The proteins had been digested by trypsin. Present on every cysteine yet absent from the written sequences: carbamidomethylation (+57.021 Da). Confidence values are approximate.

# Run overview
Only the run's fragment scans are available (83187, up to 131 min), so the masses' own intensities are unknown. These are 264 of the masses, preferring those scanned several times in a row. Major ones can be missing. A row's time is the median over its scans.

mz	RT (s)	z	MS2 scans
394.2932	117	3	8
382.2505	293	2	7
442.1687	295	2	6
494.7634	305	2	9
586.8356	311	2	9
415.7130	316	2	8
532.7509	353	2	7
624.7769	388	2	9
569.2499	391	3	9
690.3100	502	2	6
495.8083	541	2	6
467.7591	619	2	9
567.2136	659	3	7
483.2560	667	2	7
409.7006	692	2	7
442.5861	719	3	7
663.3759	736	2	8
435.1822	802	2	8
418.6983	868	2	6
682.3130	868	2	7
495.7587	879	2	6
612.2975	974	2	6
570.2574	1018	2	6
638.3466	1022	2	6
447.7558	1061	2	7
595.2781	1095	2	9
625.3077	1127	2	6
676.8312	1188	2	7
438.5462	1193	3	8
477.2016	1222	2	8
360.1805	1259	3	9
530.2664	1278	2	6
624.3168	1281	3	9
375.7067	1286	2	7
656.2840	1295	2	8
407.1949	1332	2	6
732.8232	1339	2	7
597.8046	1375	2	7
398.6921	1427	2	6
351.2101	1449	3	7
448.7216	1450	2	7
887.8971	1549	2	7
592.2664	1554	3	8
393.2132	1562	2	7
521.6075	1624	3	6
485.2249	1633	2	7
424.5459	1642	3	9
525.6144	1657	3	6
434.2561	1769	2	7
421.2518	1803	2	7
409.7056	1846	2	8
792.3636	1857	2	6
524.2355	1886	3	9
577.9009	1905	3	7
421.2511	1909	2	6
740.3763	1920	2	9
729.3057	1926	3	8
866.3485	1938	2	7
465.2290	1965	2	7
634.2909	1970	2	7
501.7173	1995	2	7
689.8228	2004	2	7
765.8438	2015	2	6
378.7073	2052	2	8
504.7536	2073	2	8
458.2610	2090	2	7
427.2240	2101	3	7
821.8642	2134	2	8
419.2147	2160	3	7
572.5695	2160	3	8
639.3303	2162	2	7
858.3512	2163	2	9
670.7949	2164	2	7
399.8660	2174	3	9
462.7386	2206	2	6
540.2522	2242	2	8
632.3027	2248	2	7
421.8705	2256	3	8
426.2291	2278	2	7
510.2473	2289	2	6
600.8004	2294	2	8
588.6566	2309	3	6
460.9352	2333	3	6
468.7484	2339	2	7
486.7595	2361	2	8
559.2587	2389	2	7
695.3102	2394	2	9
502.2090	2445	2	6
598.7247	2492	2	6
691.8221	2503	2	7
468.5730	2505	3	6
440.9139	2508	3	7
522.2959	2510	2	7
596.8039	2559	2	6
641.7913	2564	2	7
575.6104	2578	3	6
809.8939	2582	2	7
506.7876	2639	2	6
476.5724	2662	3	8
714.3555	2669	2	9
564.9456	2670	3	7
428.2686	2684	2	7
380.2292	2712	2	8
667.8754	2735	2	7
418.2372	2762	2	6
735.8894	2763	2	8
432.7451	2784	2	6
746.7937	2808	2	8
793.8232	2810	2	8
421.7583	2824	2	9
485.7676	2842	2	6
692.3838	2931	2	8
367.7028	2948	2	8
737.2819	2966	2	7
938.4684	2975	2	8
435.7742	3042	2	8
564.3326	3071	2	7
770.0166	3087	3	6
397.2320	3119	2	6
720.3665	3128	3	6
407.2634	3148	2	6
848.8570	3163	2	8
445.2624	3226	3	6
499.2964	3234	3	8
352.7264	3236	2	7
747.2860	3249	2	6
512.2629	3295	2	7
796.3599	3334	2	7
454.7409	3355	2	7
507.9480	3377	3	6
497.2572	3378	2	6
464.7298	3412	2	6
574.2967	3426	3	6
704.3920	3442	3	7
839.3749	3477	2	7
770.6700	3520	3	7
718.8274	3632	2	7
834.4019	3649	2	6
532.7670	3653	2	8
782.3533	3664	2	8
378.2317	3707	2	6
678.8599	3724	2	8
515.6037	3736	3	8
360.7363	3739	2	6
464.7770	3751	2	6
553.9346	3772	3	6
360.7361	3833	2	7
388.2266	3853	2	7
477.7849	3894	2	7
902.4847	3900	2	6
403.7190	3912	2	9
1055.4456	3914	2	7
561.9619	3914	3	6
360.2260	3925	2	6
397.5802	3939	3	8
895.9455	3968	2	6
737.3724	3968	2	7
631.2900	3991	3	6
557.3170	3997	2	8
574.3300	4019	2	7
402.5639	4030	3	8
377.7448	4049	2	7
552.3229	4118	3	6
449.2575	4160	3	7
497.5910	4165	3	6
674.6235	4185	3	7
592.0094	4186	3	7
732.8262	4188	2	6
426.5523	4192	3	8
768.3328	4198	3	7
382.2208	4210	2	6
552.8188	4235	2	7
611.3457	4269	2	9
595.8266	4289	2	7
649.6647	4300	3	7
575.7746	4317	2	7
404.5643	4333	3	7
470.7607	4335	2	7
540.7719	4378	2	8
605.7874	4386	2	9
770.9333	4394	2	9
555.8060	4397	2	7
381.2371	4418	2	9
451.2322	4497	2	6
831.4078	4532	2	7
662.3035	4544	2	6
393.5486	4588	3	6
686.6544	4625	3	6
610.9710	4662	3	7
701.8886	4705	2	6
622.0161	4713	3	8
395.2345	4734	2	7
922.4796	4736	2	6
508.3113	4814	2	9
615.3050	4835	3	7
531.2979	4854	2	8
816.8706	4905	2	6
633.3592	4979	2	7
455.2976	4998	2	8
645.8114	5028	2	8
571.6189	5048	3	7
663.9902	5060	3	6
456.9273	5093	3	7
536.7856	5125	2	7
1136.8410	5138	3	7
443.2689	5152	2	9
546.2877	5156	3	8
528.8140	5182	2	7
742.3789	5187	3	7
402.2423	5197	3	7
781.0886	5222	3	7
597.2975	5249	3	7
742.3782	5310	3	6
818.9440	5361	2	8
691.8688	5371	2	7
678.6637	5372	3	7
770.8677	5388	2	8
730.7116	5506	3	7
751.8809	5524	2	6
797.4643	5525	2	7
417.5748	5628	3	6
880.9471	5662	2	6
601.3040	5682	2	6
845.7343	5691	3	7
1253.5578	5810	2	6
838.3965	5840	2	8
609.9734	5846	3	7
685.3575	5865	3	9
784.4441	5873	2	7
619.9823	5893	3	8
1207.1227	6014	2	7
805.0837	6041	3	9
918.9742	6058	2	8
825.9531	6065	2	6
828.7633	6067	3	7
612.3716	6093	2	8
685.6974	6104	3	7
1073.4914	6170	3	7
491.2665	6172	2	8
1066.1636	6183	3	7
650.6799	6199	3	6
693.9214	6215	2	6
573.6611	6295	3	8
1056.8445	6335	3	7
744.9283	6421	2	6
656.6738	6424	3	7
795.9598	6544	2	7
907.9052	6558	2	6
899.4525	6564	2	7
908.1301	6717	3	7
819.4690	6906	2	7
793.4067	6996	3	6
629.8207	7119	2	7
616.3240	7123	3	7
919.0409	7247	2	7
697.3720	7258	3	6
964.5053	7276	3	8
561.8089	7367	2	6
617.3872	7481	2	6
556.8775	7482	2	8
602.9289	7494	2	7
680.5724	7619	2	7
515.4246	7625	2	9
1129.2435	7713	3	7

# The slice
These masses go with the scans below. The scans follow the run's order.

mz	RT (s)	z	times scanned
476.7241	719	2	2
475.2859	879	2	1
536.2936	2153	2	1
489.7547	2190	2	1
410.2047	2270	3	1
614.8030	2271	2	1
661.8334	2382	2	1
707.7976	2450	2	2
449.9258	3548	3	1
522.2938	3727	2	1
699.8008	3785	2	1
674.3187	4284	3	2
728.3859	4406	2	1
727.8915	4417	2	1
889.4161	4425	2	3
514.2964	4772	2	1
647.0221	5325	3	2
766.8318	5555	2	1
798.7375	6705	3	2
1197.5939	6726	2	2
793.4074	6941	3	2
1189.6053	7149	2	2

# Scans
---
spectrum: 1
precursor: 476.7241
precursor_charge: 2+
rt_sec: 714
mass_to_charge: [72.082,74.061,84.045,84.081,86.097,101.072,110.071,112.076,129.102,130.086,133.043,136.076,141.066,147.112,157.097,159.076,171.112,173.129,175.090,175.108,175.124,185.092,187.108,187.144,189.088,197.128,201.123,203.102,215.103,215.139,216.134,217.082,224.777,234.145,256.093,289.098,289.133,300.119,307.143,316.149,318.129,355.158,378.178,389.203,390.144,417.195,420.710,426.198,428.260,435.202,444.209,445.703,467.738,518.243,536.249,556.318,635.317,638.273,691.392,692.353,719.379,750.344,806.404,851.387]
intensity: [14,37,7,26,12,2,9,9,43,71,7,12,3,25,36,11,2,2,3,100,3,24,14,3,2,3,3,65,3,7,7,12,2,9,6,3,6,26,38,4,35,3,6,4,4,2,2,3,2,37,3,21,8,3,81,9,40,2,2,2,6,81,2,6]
Rank 1: TTDVTGACK
Confidence in the match: high
Explained peaks: 72.082 imm(V); 74.061 a1; 84.081 imm(K-NH3); 129.102 y1-H2O; 130.086 y1-NH3; 133.043 imm(C(cam)); 141.066 internal TG-H2O; 147.112 y1; 159.076 internal TG; 173.129 internal VT-CO; 175.108 a2; 185.092 b2-H2O; 187.108 internal DV-CO; 189.088 internal TD-CO; 201.123 internal VT; 203.102 b2; 215.103 internal DV; 217.082 internal TD; 289.098 internal GAC; 289.133 y2-H2O; 300.119 b3-H2O; 307.143 y2; 316.149 internal TDV; 318.129 b3; 378.178 y3; 389.203 a4; 390.144 internal TGAC; 417.195 b4; 426.198 y8²⁺; 435.202 y4; 518.243 b5; 536.249 y5; 635.317 y6; 750.344 y7; 851.387 y8

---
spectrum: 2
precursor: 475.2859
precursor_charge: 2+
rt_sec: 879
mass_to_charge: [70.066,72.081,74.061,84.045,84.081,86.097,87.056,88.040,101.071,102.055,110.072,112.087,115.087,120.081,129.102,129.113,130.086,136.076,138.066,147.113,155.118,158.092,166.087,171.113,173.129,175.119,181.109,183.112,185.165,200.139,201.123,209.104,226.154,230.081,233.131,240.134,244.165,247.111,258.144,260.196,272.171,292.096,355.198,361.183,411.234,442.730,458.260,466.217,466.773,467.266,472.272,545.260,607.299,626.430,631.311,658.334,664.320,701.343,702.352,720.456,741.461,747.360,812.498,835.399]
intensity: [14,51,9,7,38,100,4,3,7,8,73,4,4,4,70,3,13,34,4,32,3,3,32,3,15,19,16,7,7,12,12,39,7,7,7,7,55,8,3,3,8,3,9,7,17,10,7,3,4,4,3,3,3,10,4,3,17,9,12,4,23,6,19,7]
Rank 1: HADILRPK
Confidence in the match: fairly high
Explained peaks: 70.066 imm(P); 84.081 imm(K-NH3); 86.097 imm(L/I); 88.040 imm(D); 110.072 imm(H); 112.087 imm(R-NH3); 129.102 y1-H2O; 129.113 imm(R); 130.086 y1-NH3; 147.113 y1; 181.109 a2; 209.104 b2; 226.154 y2-H2O; 244.165 y2; 466.773 precursor-NH3²⁺; 626.430 y5; 741.461 y6; 812.498 y7

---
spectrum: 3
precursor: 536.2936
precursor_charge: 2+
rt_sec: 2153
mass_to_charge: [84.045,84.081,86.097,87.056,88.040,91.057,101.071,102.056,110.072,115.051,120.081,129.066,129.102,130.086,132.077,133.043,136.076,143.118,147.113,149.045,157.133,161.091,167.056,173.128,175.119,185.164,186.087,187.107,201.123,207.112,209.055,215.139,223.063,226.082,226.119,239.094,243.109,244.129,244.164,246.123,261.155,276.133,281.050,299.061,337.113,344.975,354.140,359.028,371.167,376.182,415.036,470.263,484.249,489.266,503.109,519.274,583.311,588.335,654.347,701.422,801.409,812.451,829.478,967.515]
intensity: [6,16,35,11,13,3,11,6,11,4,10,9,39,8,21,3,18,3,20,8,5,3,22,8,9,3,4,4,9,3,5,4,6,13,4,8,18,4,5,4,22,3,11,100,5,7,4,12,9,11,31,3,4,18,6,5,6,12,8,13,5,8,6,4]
Rank 1: NQQLVLDNK
Confidence in the match: high
Explained peaks: 84.045 imm(Q-NH3); 84.081 imm(K-NH3); 86.097 imm(L/I); 87.056 a1; 88.040 imm(D); 101.071 imm(Q); 129.102 y1-H2O; 130.086 y1-NH3; 147.113 y1; 226.082 b2-NH3; 243.109 b2; 244.129 y2-NH3; 261.155 y2; 354.140 b3-NH3; 371.167 b3; 376.182 y3; 470.263 y8-H2O²⁺; 484.249 b4; 489.266 y4; 588.335 y5; 701.422 y6; 812.451 y7-NH3; 829.478 y7

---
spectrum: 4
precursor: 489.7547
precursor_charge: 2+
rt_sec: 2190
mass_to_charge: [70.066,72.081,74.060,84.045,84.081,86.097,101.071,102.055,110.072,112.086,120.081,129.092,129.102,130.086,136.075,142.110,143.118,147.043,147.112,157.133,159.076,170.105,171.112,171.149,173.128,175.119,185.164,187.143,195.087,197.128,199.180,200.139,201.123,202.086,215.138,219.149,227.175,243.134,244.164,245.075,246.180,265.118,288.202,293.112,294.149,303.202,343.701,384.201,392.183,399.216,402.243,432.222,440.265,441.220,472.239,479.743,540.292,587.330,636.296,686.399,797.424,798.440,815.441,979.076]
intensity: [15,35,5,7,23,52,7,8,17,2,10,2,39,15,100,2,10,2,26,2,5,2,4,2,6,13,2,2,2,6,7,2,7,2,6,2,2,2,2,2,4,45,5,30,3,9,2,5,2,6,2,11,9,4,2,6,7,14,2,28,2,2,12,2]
Rank 1: YEVFHGVK
Confidence in the match: high
Explained peaks: 72.081 imm(V); 84.045 imm(E-H2O); 84.081 imm(K-NH3); 102.055 imm(E); 110.072 imm(H); 120.081 imm(F); 129.102 y1-H2O; 130.086 y1-NH3; 136.075 imm(Y); 147.112 y1; 195.087 internal HG; 246.180 y2; 265.118 a2; 293.112 b2; 303.202 y3; 343.701 y6²⁺; 384.201 internal VFH; 392.183 b3; 399.216 y7-H2O²⁺; 440.265 y4; 587.330 y5; 686.399 y6; 797.424 y7-H2O; 815.441 y7

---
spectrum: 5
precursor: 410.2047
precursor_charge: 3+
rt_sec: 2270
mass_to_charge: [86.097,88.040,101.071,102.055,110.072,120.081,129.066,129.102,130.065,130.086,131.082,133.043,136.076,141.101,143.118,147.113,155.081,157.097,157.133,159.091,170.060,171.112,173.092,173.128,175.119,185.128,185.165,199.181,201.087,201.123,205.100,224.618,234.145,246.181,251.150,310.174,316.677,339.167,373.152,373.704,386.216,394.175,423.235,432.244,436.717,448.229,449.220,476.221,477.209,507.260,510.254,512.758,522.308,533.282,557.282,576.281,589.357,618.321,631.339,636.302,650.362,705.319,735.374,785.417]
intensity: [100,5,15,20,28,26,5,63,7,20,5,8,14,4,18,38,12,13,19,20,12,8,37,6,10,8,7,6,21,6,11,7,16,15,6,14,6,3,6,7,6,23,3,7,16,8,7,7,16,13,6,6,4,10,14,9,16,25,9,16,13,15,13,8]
Rank 1: QDIHVEICSK
Confidence in the match: high
Explained peaks: 86.097 imm(L/I); 88.040 imm(D); 101.071 a1; 102.055 imm(E); 110.072 imm(H); 129.102 y1-H2O; 130.086 y1-NH3; 133.043 imm(C(cam)); 147.113 y1; 234.145 y2; 339.167 b3-H2O; 394.175 y3; 436.717 y7²⁺; 476.221 b4-H2O; 477.209 b4-NH3; 507.260 y4; 576.281 b5-NH3; 636.302 y5; 705.319 b6-NH3; 735.374 y6

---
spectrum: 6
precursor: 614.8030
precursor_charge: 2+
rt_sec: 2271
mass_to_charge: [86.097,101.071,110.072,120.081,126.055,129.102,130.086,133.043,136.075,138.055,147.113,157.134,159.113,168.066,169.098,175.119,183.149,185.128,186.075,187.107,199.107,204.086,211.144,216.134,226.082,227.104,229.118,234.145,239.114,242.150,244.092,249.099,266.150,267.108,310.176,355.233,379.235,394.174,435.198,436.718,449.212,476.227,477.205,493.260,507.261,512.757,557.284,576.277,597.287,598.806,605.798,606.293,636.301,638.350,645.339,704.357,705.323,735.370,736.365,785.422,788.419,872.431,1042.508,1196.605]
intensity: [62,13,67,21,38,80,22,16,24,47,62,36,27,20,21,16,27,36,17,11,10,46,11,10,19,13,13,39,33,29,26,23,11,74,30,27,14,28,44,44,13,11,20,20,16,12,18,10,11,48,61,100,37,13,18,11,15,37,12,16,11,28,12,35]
Same neutral mass as scan 5, in a different charge state and at about the same time. Shared peaks include that scan's y1, y2, y3, y4, y5, y6 and y7²⁺.
Rank 1: QDIHVEICSK
Confidence in the match: high
Explained peaks: 86.097 imm(L/I); 101.071 a1; 110.072 imm(H); 129.102 y1-H2O; 130.086 y1-NH3; 133.043 imm(C(cam)); 147.113 y1; 216.134 y2-H2O; 226.082 b2-H2O; 229.118 internal DI; 234.145 y2; 244.092 b2; 394.174 y3; 436.718 y7²⁺; 476.227 b4-H2O; 477.205 b4-NH3; 493.260 y8²⁺; 507.261 y4; 576.277 b5-NH3; 605.798 precursor-H2O²⁺; 606.293 precursor-NH3²⁺; 636.301 y5; 705.323 b6-NH3; 735.370 y6; 872.431 y7

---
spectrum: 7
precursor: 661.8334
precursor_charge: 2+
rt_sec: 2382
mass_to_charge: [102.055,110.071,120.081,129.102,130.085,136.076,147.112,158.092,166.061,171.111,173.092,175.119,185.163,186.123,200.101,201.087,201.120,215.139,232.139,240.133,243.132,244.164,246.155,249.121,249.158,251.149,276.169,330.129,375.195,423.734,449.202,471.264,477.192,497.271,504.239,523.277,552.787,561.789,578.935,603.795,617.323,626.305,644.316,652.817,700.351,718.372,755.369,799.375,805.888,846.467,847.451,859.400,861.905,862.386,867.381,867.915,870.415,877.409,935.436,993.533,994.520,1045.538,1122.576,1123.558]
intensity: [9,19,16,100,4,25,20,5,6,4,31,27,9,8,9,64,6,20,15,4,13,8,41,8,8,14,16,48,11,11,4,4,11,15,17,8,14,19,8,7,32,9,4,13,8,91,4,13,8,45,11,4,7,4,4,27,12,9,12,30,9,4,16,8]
Rank 1: AEEFKTIEEAR
Confidence in the match: high
Explained peaks: 102.055 imm(E); 120.081 imm(F); 158.092 y1-NH3; 173.092 a2; 175.119 y1; 201.087 b2; 215.139 internal TI; 243.132 internal IE; 246.155 y2; 276.169 internal FK; 330.129 b3; 375.195 y3; 423.734 y7²⁺; 449.202 a4; 477.192 b4; 497.271 y8²⁺; 504.239 y4; 552.787 y9-H2O²⁺; 561.789 y9²⁺; 617.323 y5; 718.372 y6; 846.467 y7; 993.533 y8; 1122.576 y9

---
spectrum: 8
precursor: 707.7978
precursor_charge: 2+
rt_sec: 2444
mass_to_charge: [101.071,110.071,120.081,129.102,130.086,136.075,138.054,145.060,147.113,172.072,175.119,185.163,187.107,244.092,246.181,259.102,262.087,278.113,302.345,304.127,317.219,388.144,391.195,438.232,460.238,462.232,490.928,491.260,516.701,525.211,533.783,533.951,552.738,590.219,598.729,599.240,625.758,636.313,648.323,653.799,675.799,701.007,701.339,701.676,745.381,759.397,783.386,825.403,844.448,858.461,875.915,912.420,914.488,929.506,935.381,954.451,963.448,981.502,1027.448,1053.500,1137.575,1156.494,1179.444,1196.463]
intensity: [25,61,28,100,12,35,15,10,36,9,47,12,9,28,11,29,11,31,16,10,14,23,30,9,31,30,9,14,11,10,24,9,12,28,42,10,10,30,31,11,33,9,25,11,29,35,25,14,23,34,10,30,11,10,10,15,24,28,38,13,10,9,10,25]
Rank 1: SGNEDEFRNM[+15.9949]VT
Confidence in the match: high
Explained peaks: 120.081 imm(F); 145.060 b2; 259.102 b3; 388.144 b4; 516.701 b9-NH3²⁺; 525.211 b9²⁺; 590.219 b10-NH3²⁺; 598.729 b10²⁺; 636.313 y5; 675.799 precursor-CH4SO²⁺; 783.386 y6; 912.420 y7; 935.381 b8; 963.448 y8-CH4SO; 1027.448 y8; 1156.494 y9; 1179.444 b10-NH3; 1196.463 b10

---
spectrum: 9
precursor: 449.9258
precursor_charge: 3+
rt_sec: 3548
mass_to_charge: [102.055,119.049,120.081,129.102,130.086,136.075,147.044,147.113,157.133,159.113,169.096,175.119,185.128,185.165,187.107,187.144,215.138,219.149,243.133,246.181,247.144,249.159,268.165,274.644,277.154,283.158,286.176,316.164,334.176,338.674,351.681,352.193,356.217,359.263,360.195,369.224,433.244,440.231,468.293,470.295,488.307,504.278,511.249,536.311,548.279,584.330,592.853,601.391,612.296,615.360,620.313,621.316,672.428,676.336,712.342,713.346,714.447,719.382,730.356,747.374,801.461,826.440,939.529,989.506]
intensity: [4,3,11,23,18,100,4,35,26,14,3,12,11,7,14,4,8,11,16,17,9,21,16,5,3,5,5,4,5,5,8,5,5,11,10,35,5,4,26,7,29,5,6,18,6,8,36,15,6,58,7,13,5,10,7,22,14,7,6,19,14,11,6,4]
Rank 1: YLRDQAIELVK
Confidence in the match: high
Explained peaks: 102.055 imm(E); 129.102 y1-H2O; 130.086 y1-NH3; 136.075 imm(Y); 147.113 y1; 157.133 internal AI-CO; 185.128 internal AI; 215.138 internal IE-CO; 243.133 internal IE; 246.181 y2; 249.159 a2; 274.644 b4²⁺; 277.154 b2; 338.674 b5²⁺; 356.217 internal IEL; 359.263 y3; 470.295 y4-H2O; 488.307 y4; 536.311 y9²⁺; 548.279 b4; 592.853 y10²⁺; 601.391 y5; 672.428 y6; 676.336 b5; 719.382 a6; 730.356 b6-NH3; 747.374 b6; 989.506 b8
Apparently also in the isolation window: VSVFVPPR (2+), giving 175.119 y1; 187.107 b2; 286.176 b3; 369.224 y3; 433.244 b4; 468.293 y4; 615.360 y5; 801.461 y7

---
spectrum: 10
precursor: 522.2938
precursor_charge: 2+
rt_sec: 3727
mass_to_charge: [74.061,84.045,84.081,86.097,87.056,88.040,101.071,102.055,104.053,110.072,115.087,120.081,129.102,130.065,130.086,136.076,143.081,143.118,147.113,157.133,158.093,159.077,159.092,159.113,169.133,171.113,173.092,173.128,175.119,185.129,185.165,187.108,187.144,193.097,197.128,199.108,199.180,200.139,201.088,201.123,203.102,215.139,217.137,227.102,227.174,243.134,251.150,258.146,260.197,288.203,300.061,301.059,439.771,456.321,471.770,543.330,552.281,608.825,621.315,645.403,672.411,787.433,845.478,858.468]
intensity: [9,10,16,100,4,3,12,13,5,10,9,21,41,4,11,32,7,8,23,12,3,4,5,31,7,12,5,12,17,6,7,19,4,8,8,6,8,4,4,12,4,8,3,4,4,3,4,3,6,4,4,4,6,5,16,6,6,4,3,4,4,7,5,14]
Rank 1: TPEM[+15.9949]LPVLK
Confidence in the match: high
Explained peaks: 74.061 a1; 84.045 imm(E-H2O); 84.081 imm(K-NH3); 86.097 imm(L/I); 102.055 imm(E); 104.053 imm(M); 129.102 y1-H2O; 130.086 y1-NH3; 147.113 y1; 171.113 a2; 199.108 b2; 260.197 y2; 439.771 y8-CH4SO²⁺; 456.321 y4; 471.770 y8²⁺; 845.478 y7

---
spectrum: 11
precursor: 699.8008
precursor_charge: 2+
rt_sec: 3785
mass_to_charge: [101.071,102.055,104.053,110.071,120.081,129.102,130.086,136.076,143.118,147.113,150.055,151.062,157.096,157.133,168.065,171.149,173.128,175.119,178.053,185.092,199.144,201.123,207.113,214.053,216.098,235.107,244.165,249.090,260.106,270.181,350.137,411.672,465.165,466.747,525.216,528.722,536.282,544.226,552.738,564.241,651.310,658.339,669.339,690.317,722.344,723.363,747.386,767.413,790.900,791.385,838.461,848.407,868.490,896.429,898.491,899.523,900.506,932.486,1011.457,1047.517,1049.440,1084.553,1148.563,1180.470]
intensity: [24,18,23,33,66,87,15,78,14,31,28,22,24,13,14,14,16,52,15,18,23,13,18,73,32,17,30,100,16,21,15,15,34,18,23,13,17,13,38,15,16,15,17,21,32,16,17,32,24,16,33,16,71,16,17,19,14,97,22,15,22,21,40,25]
Relative to scan 8, this peptide measures about 15.99 Da lighter. Shared peaks include that scan's b9²⁺. Shifted by that mass: scan 8's b10 to 1180.470, y7 to 896.429, y8 to 1011.457.
Rank 1: SGNEDEFRNMVT
Confidence in the match: medium
Explained peaks: 102.055 y1-H2O; 104.053 imm(M); 120.081 imm(F); 201.123 y2-H2O; 525.216 b9²⁺; 896.429 y7; 1011.457 y8; 1180.470 b10

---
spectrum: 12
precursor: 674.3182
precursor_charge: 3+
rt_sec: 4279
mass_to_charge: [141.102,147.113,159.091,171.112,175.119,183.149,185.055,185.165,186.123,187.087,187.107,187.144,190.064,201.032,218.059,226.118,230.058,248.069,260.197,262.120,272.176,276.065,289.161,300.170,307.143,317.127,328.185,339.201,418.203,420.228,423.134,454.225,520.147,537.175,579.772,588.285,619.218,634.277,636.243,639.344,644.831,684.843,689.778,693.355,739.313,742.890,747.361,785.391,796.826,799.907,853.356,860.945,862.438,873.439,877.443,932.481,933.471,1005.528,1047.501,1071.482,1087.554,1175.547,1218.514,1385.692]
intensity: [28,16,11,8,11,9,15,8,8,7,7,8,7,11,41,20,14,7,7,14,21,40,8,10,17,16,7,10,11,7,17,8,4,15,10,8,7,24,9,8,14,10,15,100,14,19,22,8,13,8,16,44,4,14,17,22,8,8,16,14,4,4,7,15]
Rank 1: CDFNVPLQDGKITDENR
Confidence in the match: high
Explained peaks: 175.119 y1; 186.123 internal GK; 248.069 a2; 262.120 internal FN; 276.065 b2; 289.161 y2; 339.201 internal PLQ; 418.203 y3; 423.134 b3; 520.147 b4-NH3; 537.175 b4; 579.772 y10-NH3²⁺; 588.285 y10²⁺; 619.218 b5-NH3; 634.277 y5; 636.243 b5; 639.344 internal PLQDGK; 644.831 y11²⁺; 684.843 y12-NH3²⁺; 693.355 y12²⁺; 742.890 y13²⁺; 747.361 y6; 799.907 y14²⁺; 873.439 y15²⁺; 932.481 y8; 1047.501 y9; 1175.547 y10; 1385.692 y12

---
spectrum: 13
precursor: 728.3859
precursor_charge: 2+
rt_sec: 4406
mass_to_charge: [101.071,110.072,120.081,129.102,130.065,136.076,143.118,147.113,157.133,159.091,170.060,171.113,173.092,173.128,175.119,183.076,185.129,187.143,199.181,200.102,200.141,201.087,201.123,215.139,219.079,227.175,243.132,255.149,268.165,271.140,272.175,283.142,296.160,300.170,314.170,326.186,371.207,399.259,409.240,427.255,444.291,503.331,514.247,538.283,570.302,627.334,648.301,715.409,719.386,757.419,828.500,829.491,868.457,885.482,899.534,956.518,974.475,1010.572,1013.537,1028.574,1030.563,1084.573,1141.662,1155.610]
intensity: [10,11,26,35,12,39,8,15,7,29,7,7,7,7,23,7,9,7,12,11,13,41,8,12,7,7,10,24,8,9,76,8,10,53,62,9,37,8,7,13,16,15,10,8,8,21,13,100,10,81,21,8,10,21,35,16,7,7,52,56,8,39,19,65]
Rank 1: WLAAGAQPTDVVAR via the M+1 peak
Confidence in the match: fairly high
Explained peaks: 101.071 imm(Q); 159.091 imm(W); 175.119 y1; 200.102 internal AAG; 271.140 internal AAGA; 272.175 a2; 300.170 b2; 314.170 internal DVV; 371.207 b3; 444.291 y4; 570.302 b6; 757.419 y7; 868.457 y8-NH3; 885.482 y8; 956.518 y9; 1013.537 y10; 1084.573 y11; 1155.610 y12

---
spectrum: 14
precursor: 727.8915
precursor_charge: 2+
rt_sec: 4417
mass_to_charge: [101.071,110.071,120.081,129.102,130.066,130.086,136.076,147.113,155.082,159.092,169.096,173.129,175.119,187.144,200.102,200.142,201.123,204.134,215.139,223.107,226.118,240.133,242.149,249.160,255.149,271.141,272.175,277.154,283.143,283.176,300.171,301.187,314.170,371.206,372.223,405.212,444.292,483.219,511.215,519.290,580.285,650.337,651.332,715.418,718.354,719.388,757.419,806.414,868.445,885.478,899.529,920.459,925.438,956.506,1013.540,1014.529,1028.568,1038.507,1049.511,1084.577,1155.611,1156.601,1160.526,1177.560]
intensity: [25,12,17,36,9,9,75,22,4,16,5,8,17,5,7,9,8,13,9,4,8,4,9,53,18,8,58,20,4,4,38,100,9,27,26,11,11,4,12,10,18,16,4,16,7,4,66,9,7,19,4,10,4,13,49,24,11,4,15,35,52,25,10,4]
Rank 1: WLAAGAQPTDVVAR
Confidence in the match: high
Explained peaks: 101.071 imm(Q); 159.092 imm(W); 175.119 y1; 200.102 internal AAG; 271.141 internal AAGA; 272.175 a2; 300.171 b2; 314.170 internal DVV; 371.206 b3; 444.292 y4; 719.388 precursor-NH3²⁺; 757.419 y7; 868.445 y8-NH3; 885.478 y8; 956.506 y9; 1013.540 y10; 1084.577 y11; 1155.611 y12

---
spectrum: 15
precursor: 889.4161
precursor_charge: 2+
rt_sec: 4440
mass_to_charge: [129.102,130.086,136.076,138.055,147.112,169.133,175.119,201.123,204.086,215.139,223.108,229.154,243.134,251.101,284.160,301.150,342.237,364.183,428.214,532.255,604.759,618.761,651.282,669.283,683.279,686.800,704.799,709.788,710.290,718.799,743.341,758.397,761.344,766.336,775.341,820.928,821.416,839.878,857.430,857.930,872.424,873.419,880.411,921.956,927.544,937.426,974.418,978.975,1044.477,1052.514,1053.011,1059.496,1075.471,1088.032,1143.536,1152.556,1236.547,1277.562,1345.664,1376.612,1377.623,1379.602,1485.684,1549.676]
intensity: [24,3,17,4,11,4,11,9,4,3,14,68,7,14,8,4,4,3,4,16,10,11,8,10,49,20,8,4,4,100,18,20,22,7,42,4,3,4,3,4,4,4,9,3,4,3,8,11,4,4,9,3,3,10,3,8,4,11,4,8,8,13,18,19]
Rank 1: KGDTFSCM[+15.9949]VGHEALPL
Confidence in the match: medium
Explained peaks: 229.154 y2; 301.150 b3; 342.237 y3; 618.761 b11²⁺; 683.279 b12²⁺; 709.788 b13-H2O²⁺; 710.290 b13-NH3²⁺; 718.799 b13²⁺; 766.336 b14-H2O²⁺; 775.341 b14²⁺; 880.411 precursor-H2O²⁺; 1485.684 b14-CH4SO; 1549.676 b14

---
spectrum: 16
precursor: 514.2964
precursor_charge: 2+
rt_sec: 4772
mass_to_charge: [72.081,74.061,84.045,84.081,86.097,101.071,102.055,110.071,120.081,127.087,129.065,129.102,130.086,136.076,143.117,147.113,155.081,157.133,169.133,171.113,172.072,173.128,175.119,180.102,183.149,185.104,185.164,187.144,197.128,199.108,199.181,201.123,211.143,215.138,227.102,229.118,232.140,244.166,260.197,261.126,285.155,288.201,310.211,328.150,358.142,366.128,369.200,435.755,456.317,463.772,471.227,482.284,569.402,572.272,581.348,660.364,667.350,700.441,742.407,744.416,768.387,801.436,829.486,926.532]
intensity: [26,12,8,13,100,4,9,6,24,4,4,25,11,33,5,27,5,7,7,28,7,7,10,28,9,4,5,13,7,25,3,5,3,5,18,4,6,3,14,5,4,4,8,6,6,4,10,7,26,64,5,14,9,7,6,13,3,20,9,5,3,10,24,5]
Compared with scan 10, the neutral mass is about 15.99 Da lighter. Shared peaks include scan 10's b2, y1, y2 and y4. Moved by the same mass, divided by the ion's charge: scan 10's y7 to 829.486, y8²⁺ to 463.772.
Rank 1: TPEMLPVLK
Confidence in the match: high
Explained peaks: 72.081 imm(V); 74.061 a1; 84.045 imm(E-H2O); 84.081 imm(K-NH3); 86.097 imm(L/I); 102.055 imm(E); 129.102 y1-H2O; 130.086 y1-NH3; 147.113 y1; 169.133 internal PV-CO; 171.113 a2; 183.149 internal LP-CO; 197.128 internal PV; 199.108 b2; 211.143 internal LP; 227.102 internal PE; 260.197 y2; 310.211 internal LPV; 328.150 b3; 358.142 internal PEM; 456.317 y4; 463.772 y8²⁺; 471.227 internal PEML; 569.402 y5; 572.272 b5; 667.350 internal PEMLPV; 700.441 y6; 829.486 y7; 926.532 y8

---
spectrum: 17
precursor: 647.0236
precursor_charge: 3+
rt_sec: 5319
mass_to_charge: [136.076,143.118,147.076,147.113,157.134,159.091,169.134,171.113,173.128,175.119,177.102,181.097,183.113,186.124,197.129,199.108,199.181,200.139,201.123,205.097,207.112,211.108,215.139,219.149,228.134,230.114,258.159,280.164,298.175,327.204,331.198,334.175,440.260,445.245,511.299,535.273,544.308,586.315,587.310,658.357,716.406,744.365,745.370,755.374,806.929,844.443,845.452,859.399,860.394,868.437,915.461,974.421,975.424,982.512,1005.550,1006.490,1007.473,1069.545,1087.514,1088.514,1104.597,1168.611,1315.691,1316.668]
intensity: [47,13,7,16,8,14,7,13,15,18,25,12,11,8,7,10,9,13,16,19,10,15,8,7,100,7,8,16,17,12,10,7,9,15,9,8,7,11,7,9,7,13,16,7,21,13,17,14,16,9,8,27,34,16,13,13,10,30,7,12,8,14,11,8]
Rank 1: INVPTVFVSGGPM[+15.9949]LAGHVK
Confidence in the match: high
Explained peaks: 147.113 y1; 200.139 a2; 211.108 b2-NH3; 228.134 b2; 280.164 internal VPT-H2O; 298.175 internal VPT; 327.204 b3; 334.175 internal FVS; 440.260 y4; 445.245 internal PTVF; 511.299 y5; 535.273 y11²⁺; 806.929 y16²⁺; 982.512 y10; 1005.550 y11-CH4SO; 1069.545 y11; 1168.611 y12

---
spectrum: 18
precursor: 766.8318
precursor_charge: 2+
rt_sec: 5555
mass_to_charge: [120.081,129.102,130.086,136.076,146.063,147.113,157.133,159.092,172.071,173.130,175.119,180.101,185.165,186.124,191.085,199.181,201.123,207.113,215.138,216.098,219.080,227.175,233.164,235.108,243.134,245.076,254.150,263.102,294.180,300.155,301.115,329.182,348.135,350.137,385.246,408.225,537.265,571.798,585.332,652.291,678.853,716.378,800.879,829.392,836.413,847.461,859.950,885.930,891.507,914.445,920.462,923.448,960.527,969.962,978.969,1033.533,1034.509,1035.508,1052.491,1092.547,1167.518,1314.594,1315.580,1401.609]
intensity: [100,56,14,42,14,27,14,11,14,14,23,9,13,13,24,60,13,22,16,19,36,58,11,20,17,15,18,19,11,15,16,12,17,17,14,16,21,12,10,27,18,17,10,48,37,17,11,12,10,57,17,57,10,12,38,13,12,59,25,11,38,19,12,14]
Rank 1: MSFDESALDENFK
Confidence in the match: high
Explained peaks: 120.081 imm(F); 129.102 y1-H2O; 130.086 y1-NH3; 147.113 y1; 191.085 a2; 219.080 b2; 294.180 y2; 300.155 internal ALD; 348.135 b3-H2O; 350.137 internal SFD; 408.225 y3; 537.265 y4; 652.291 y5; 836.413 y7; 923.448 y8; 1052.491 y9; 1167.518 y10; 1314.594 y11; 1401.609 y12

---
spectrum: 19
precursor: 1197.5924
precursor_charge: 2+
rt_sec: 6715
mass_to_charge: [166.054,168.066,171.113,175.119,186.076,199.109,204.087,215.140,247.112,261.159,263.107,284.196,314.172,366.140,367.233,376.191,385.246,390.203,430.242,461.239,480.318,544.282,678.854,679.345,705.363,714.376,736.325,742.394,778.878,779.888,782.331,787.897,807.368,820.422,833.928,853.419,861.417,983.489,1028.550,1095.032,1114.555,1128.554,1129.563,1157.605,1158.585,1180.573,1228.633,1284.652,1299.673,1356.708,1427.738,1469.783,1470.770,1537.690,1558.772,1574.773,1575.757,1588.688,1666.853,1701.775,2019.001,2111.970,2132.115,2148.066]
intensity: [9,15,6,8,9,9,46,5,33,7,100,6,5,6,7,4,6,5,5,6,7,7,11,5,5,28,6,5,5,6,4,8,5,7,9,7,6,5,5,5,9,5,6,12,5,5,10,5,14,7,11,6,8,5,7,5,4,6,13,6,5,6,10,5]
Rank 1: AVLTIDEKGTEAAGAMFLEAIPM[+15.9949]
Confidence in the match: medium
Could also be: AVLTIDEKGTEAAGAMFLEAIP[+15.9949]M (very low)
These differ only in where the modification sits.
Explained peaks (top candidate): 166.054 y1; 171.113 b2; 199.109 y2-CH4SO; 215.140 internal LT; 261.159 internal FL; 263.107 y2; 284.196 b3; 314.172 internal LEA; 367.233 b4-H2O; 376.191 y3; 385.246 b4; 390.203 internal FLE; 461.239 internal FLEA; 480.318 b5-H2O; 678.854 b14²⁺; 705.363 b15-H2O²⁺; 714.376 b15²⁺; 742.394 b7; 779.888 b16²⁺; 853.419 b17²⁺; 1028.550 b10; 1157.605 b11; 1228.633 b12; 1299.673 b13; 1356.708 b14; 1427.738 b15; 1558.772 b16; 2019.001 b20; 2132.115 b21

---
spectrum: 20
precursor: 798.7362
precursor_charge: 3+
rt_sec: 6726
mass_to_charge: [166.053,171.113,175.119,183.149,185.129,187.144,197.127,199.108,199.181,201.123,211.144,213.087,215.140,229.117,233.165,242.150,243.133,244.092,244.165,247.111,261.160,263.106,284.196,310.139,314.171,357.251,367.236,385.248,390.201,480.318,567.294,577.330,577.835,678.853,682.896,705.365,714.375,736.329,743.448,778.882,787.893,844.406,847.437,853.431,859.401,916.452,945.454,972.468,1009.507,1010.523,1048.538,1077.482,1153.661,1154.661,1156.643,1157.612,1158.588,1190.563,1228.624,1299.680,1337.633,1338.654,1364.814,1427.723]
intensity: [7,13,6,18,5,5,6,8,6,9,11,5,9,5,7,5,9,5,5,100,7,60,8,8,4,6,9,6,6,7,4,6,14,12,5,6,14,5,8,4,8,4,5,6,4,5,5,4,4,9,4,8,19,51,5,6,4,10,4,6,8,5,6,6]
Rank 1: AVLTIDEKGTEAAGAMFLEAIPM[+15.9949]
Confidence in the match: medium
Could also be: AVLTIDEKGTEAAGAM[+15.9949]FLEAIPM (very low)
These differ only in where the modification sits.
Explained peaks (top candidate): 166.053 y1; 171.113 b2; 199.108 y2-CH4SO; 263.106 y2; 284.196 b3; 314.171 internal LEA; 357.251 a4; 367.236 b4-H2O; 385.248 b4; 390.201 internal FLE; 480.318 b5-H2O; 678.853 b14²⁺; 705.365 b15-H2O²⁺; 714.375 b15²⁺; 844.406 b17-H2O²⁺; 853.431 b17²⁺; 1157.612 b11; 1228.624 b12; 1299.680 b13; 1427.723 b15

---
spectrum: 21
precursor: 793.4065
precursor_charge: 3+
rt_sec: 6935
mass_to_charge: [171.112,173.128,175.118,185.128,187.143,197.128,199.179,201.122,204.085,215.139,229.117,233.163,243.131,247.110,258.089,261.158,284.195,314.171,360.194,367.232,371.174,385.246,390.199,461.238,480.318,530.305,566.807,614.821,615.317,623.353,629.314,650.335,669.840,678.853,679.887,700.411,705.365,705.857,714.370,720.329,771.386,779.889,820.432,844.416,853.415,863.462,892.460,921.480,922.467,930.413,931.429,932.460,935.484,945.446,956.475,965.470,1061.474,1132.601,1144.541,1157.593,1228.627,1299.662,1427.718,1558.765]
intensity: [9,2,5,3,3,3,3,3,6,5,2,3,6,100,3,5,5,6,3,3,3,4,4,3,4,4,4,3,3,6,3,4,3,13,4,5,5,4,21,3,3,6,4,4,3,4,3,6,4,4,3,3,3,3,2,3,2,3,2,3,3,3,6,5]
Rank 1: AVLTIDEKGTEAAGAMFLEAIPM
Confidence in the match: high
Explained peaks: 171.112 b2; 185.128 internal AI; 187.143 internal LT-CO; 197.128 internal LT-H2O; 201.122 internal ID-CO; 215.139 internal LT; 229.117 internal ID; 233.163 internal FL-CO; 243.131 internal LE; 247.110 y2; 261.158 internal FL; 284.195 b3; 314.171 internal LEA; 360.194 y3; 367.232 b4-H2O; 385.246 b4; 390.199 internal FLE; 461.238 internal FLEA; 480.318 b5-H2O; 614.821 b12²⁺; 615.317 b12²⁺ iso1; 650.335 b13²⁺; 669.840 b14-H2O²⁺; 678.853 b14²⁺; 705.365 b15-H2O²⁺; 705.857 b15-NH3²⁺; 714.370 b15²⁺; 771.386 b16-NH3²⁺; 779.889 b16²⁺; 820.432 y7; 844.416 b17-H2O²⁺; 853.415 b17²⁺; 965.470 b19-H2O²⁺; 1157.593 b11; 1228.627 b12; 1299.662 b13; 1427.718 b15; 1558.765 b16

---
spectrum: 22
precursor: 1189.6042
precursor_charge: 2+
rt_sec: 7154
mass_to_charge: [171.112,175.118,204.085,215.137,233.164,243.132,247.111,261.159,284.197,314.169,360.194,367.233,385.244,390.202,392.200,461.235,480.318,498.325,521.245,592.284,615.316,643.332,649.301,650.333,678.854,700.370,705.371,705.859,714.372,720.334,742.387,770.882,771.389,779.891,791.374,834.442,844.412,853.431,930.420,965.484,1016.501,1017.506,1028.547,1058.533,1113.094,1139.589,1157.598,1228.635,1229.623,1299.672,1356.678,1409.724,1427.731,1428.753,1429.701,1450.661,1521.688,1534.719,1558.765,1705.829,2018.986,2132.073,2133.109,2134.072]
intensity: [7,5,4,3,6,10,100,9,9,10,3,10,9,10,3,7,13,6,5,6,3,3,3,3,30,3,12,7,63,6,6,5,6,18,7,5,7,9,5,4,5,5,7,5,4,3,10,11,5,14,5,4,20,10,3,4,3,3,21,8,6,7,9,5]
Same neutral mass as scan 21, at another charge, but 4 min later. Shared peaks include that scan's b14²⁺, b15, b15²⁺, b16, b16²⁺, b17²⁺, y2 and y3.
Rank 1: AVLTIDEKGTEAAGAMFLEAIPM
Confidence in the match: high
Explained peaks: 171.112 b2; 215.137 internal LT; 233.164 internal FL-CO; 243.132 internal LE; 247.111 y2; 261.159 internal FL; 284.197 b3; 314.169 internal LEA; 360.194 y3; 367.233 b4-H2O; 385.244 b4; 390.202 internal FLE; 392.200 internal MFL; 461.235 internal FLEA; 480.318 b5-H2O; 498.325 b5; 650.333 b13²⁺; 678.854 b14²⁺; 705.371 b15-H2O²⁺; 705.859 b15-NH3²⁺; 714.372 b15²⁺; 742.387 b7; 770.882 b16-H2O²⁺; 771.389 b16-NH3²⁺; 779.891 b16²⁺; 844.412 b17-H2O²⁺; 853.431 b17²⁺; 965.484 b19-H2O²⁺; 1028.547 b10; 1139.589 b11-H2O; 1157.598 b11; 1228.635 b12; 1299.672 b13; 1356.678 b14; 1409.724 b15-H2O; 1427.731 b15; 1558.765 b16; 1705.829 b17; 2018.986 b20; 2132.073 b21

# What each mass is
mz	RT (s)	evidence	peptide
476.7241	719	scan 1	TTDVTGACK
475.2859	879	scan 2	HADILRPK
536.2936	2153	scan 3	NQQLVLDNK
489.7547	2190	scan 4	YEVFHGVK
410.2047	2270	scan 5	QDIHVEICSK
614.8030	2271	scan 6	QDIHVEICSK
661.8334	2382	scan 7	AEEFKTIEEAR
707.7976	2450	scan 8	SGNEDEFRNM[+15.9949]VT
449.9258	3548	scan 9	YLRDQAIELVK
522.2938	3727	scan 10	TPEM[+15.9949]LPVLK
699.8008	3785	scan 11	SGNEDEFRNMVT (uncertain)
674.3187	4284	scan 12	CDFNVPLQDGKITDENR
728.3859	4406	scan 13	WLAAGAQPTDVVAR via the M+1 peak
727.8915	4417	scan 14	WLAAGAQPTDVVAR
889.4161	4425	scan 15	KGDTFSCM[+15.9949]VGHEALPL (uncertain)
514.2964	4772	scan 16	TPEMLPVLK
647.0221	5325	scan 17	INVPTVFVSGGPM[+15.9949]LAGHVK
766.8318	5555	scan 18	MSFDESALDENFK
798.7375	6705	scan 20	AVLTIDEKGTEAAGAMFLEAIPM[+15.9949] (site uncertain)
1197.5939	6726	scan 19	AVLTIDEKGTEAAGAMFLEAIPM[+15.9949] (site uncertain)
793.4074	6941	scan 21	AVLTIDEKGTEAAGAMFLEAIPM
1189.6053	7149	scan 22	AVLTIDEKGTEAAGAMFLEAIPM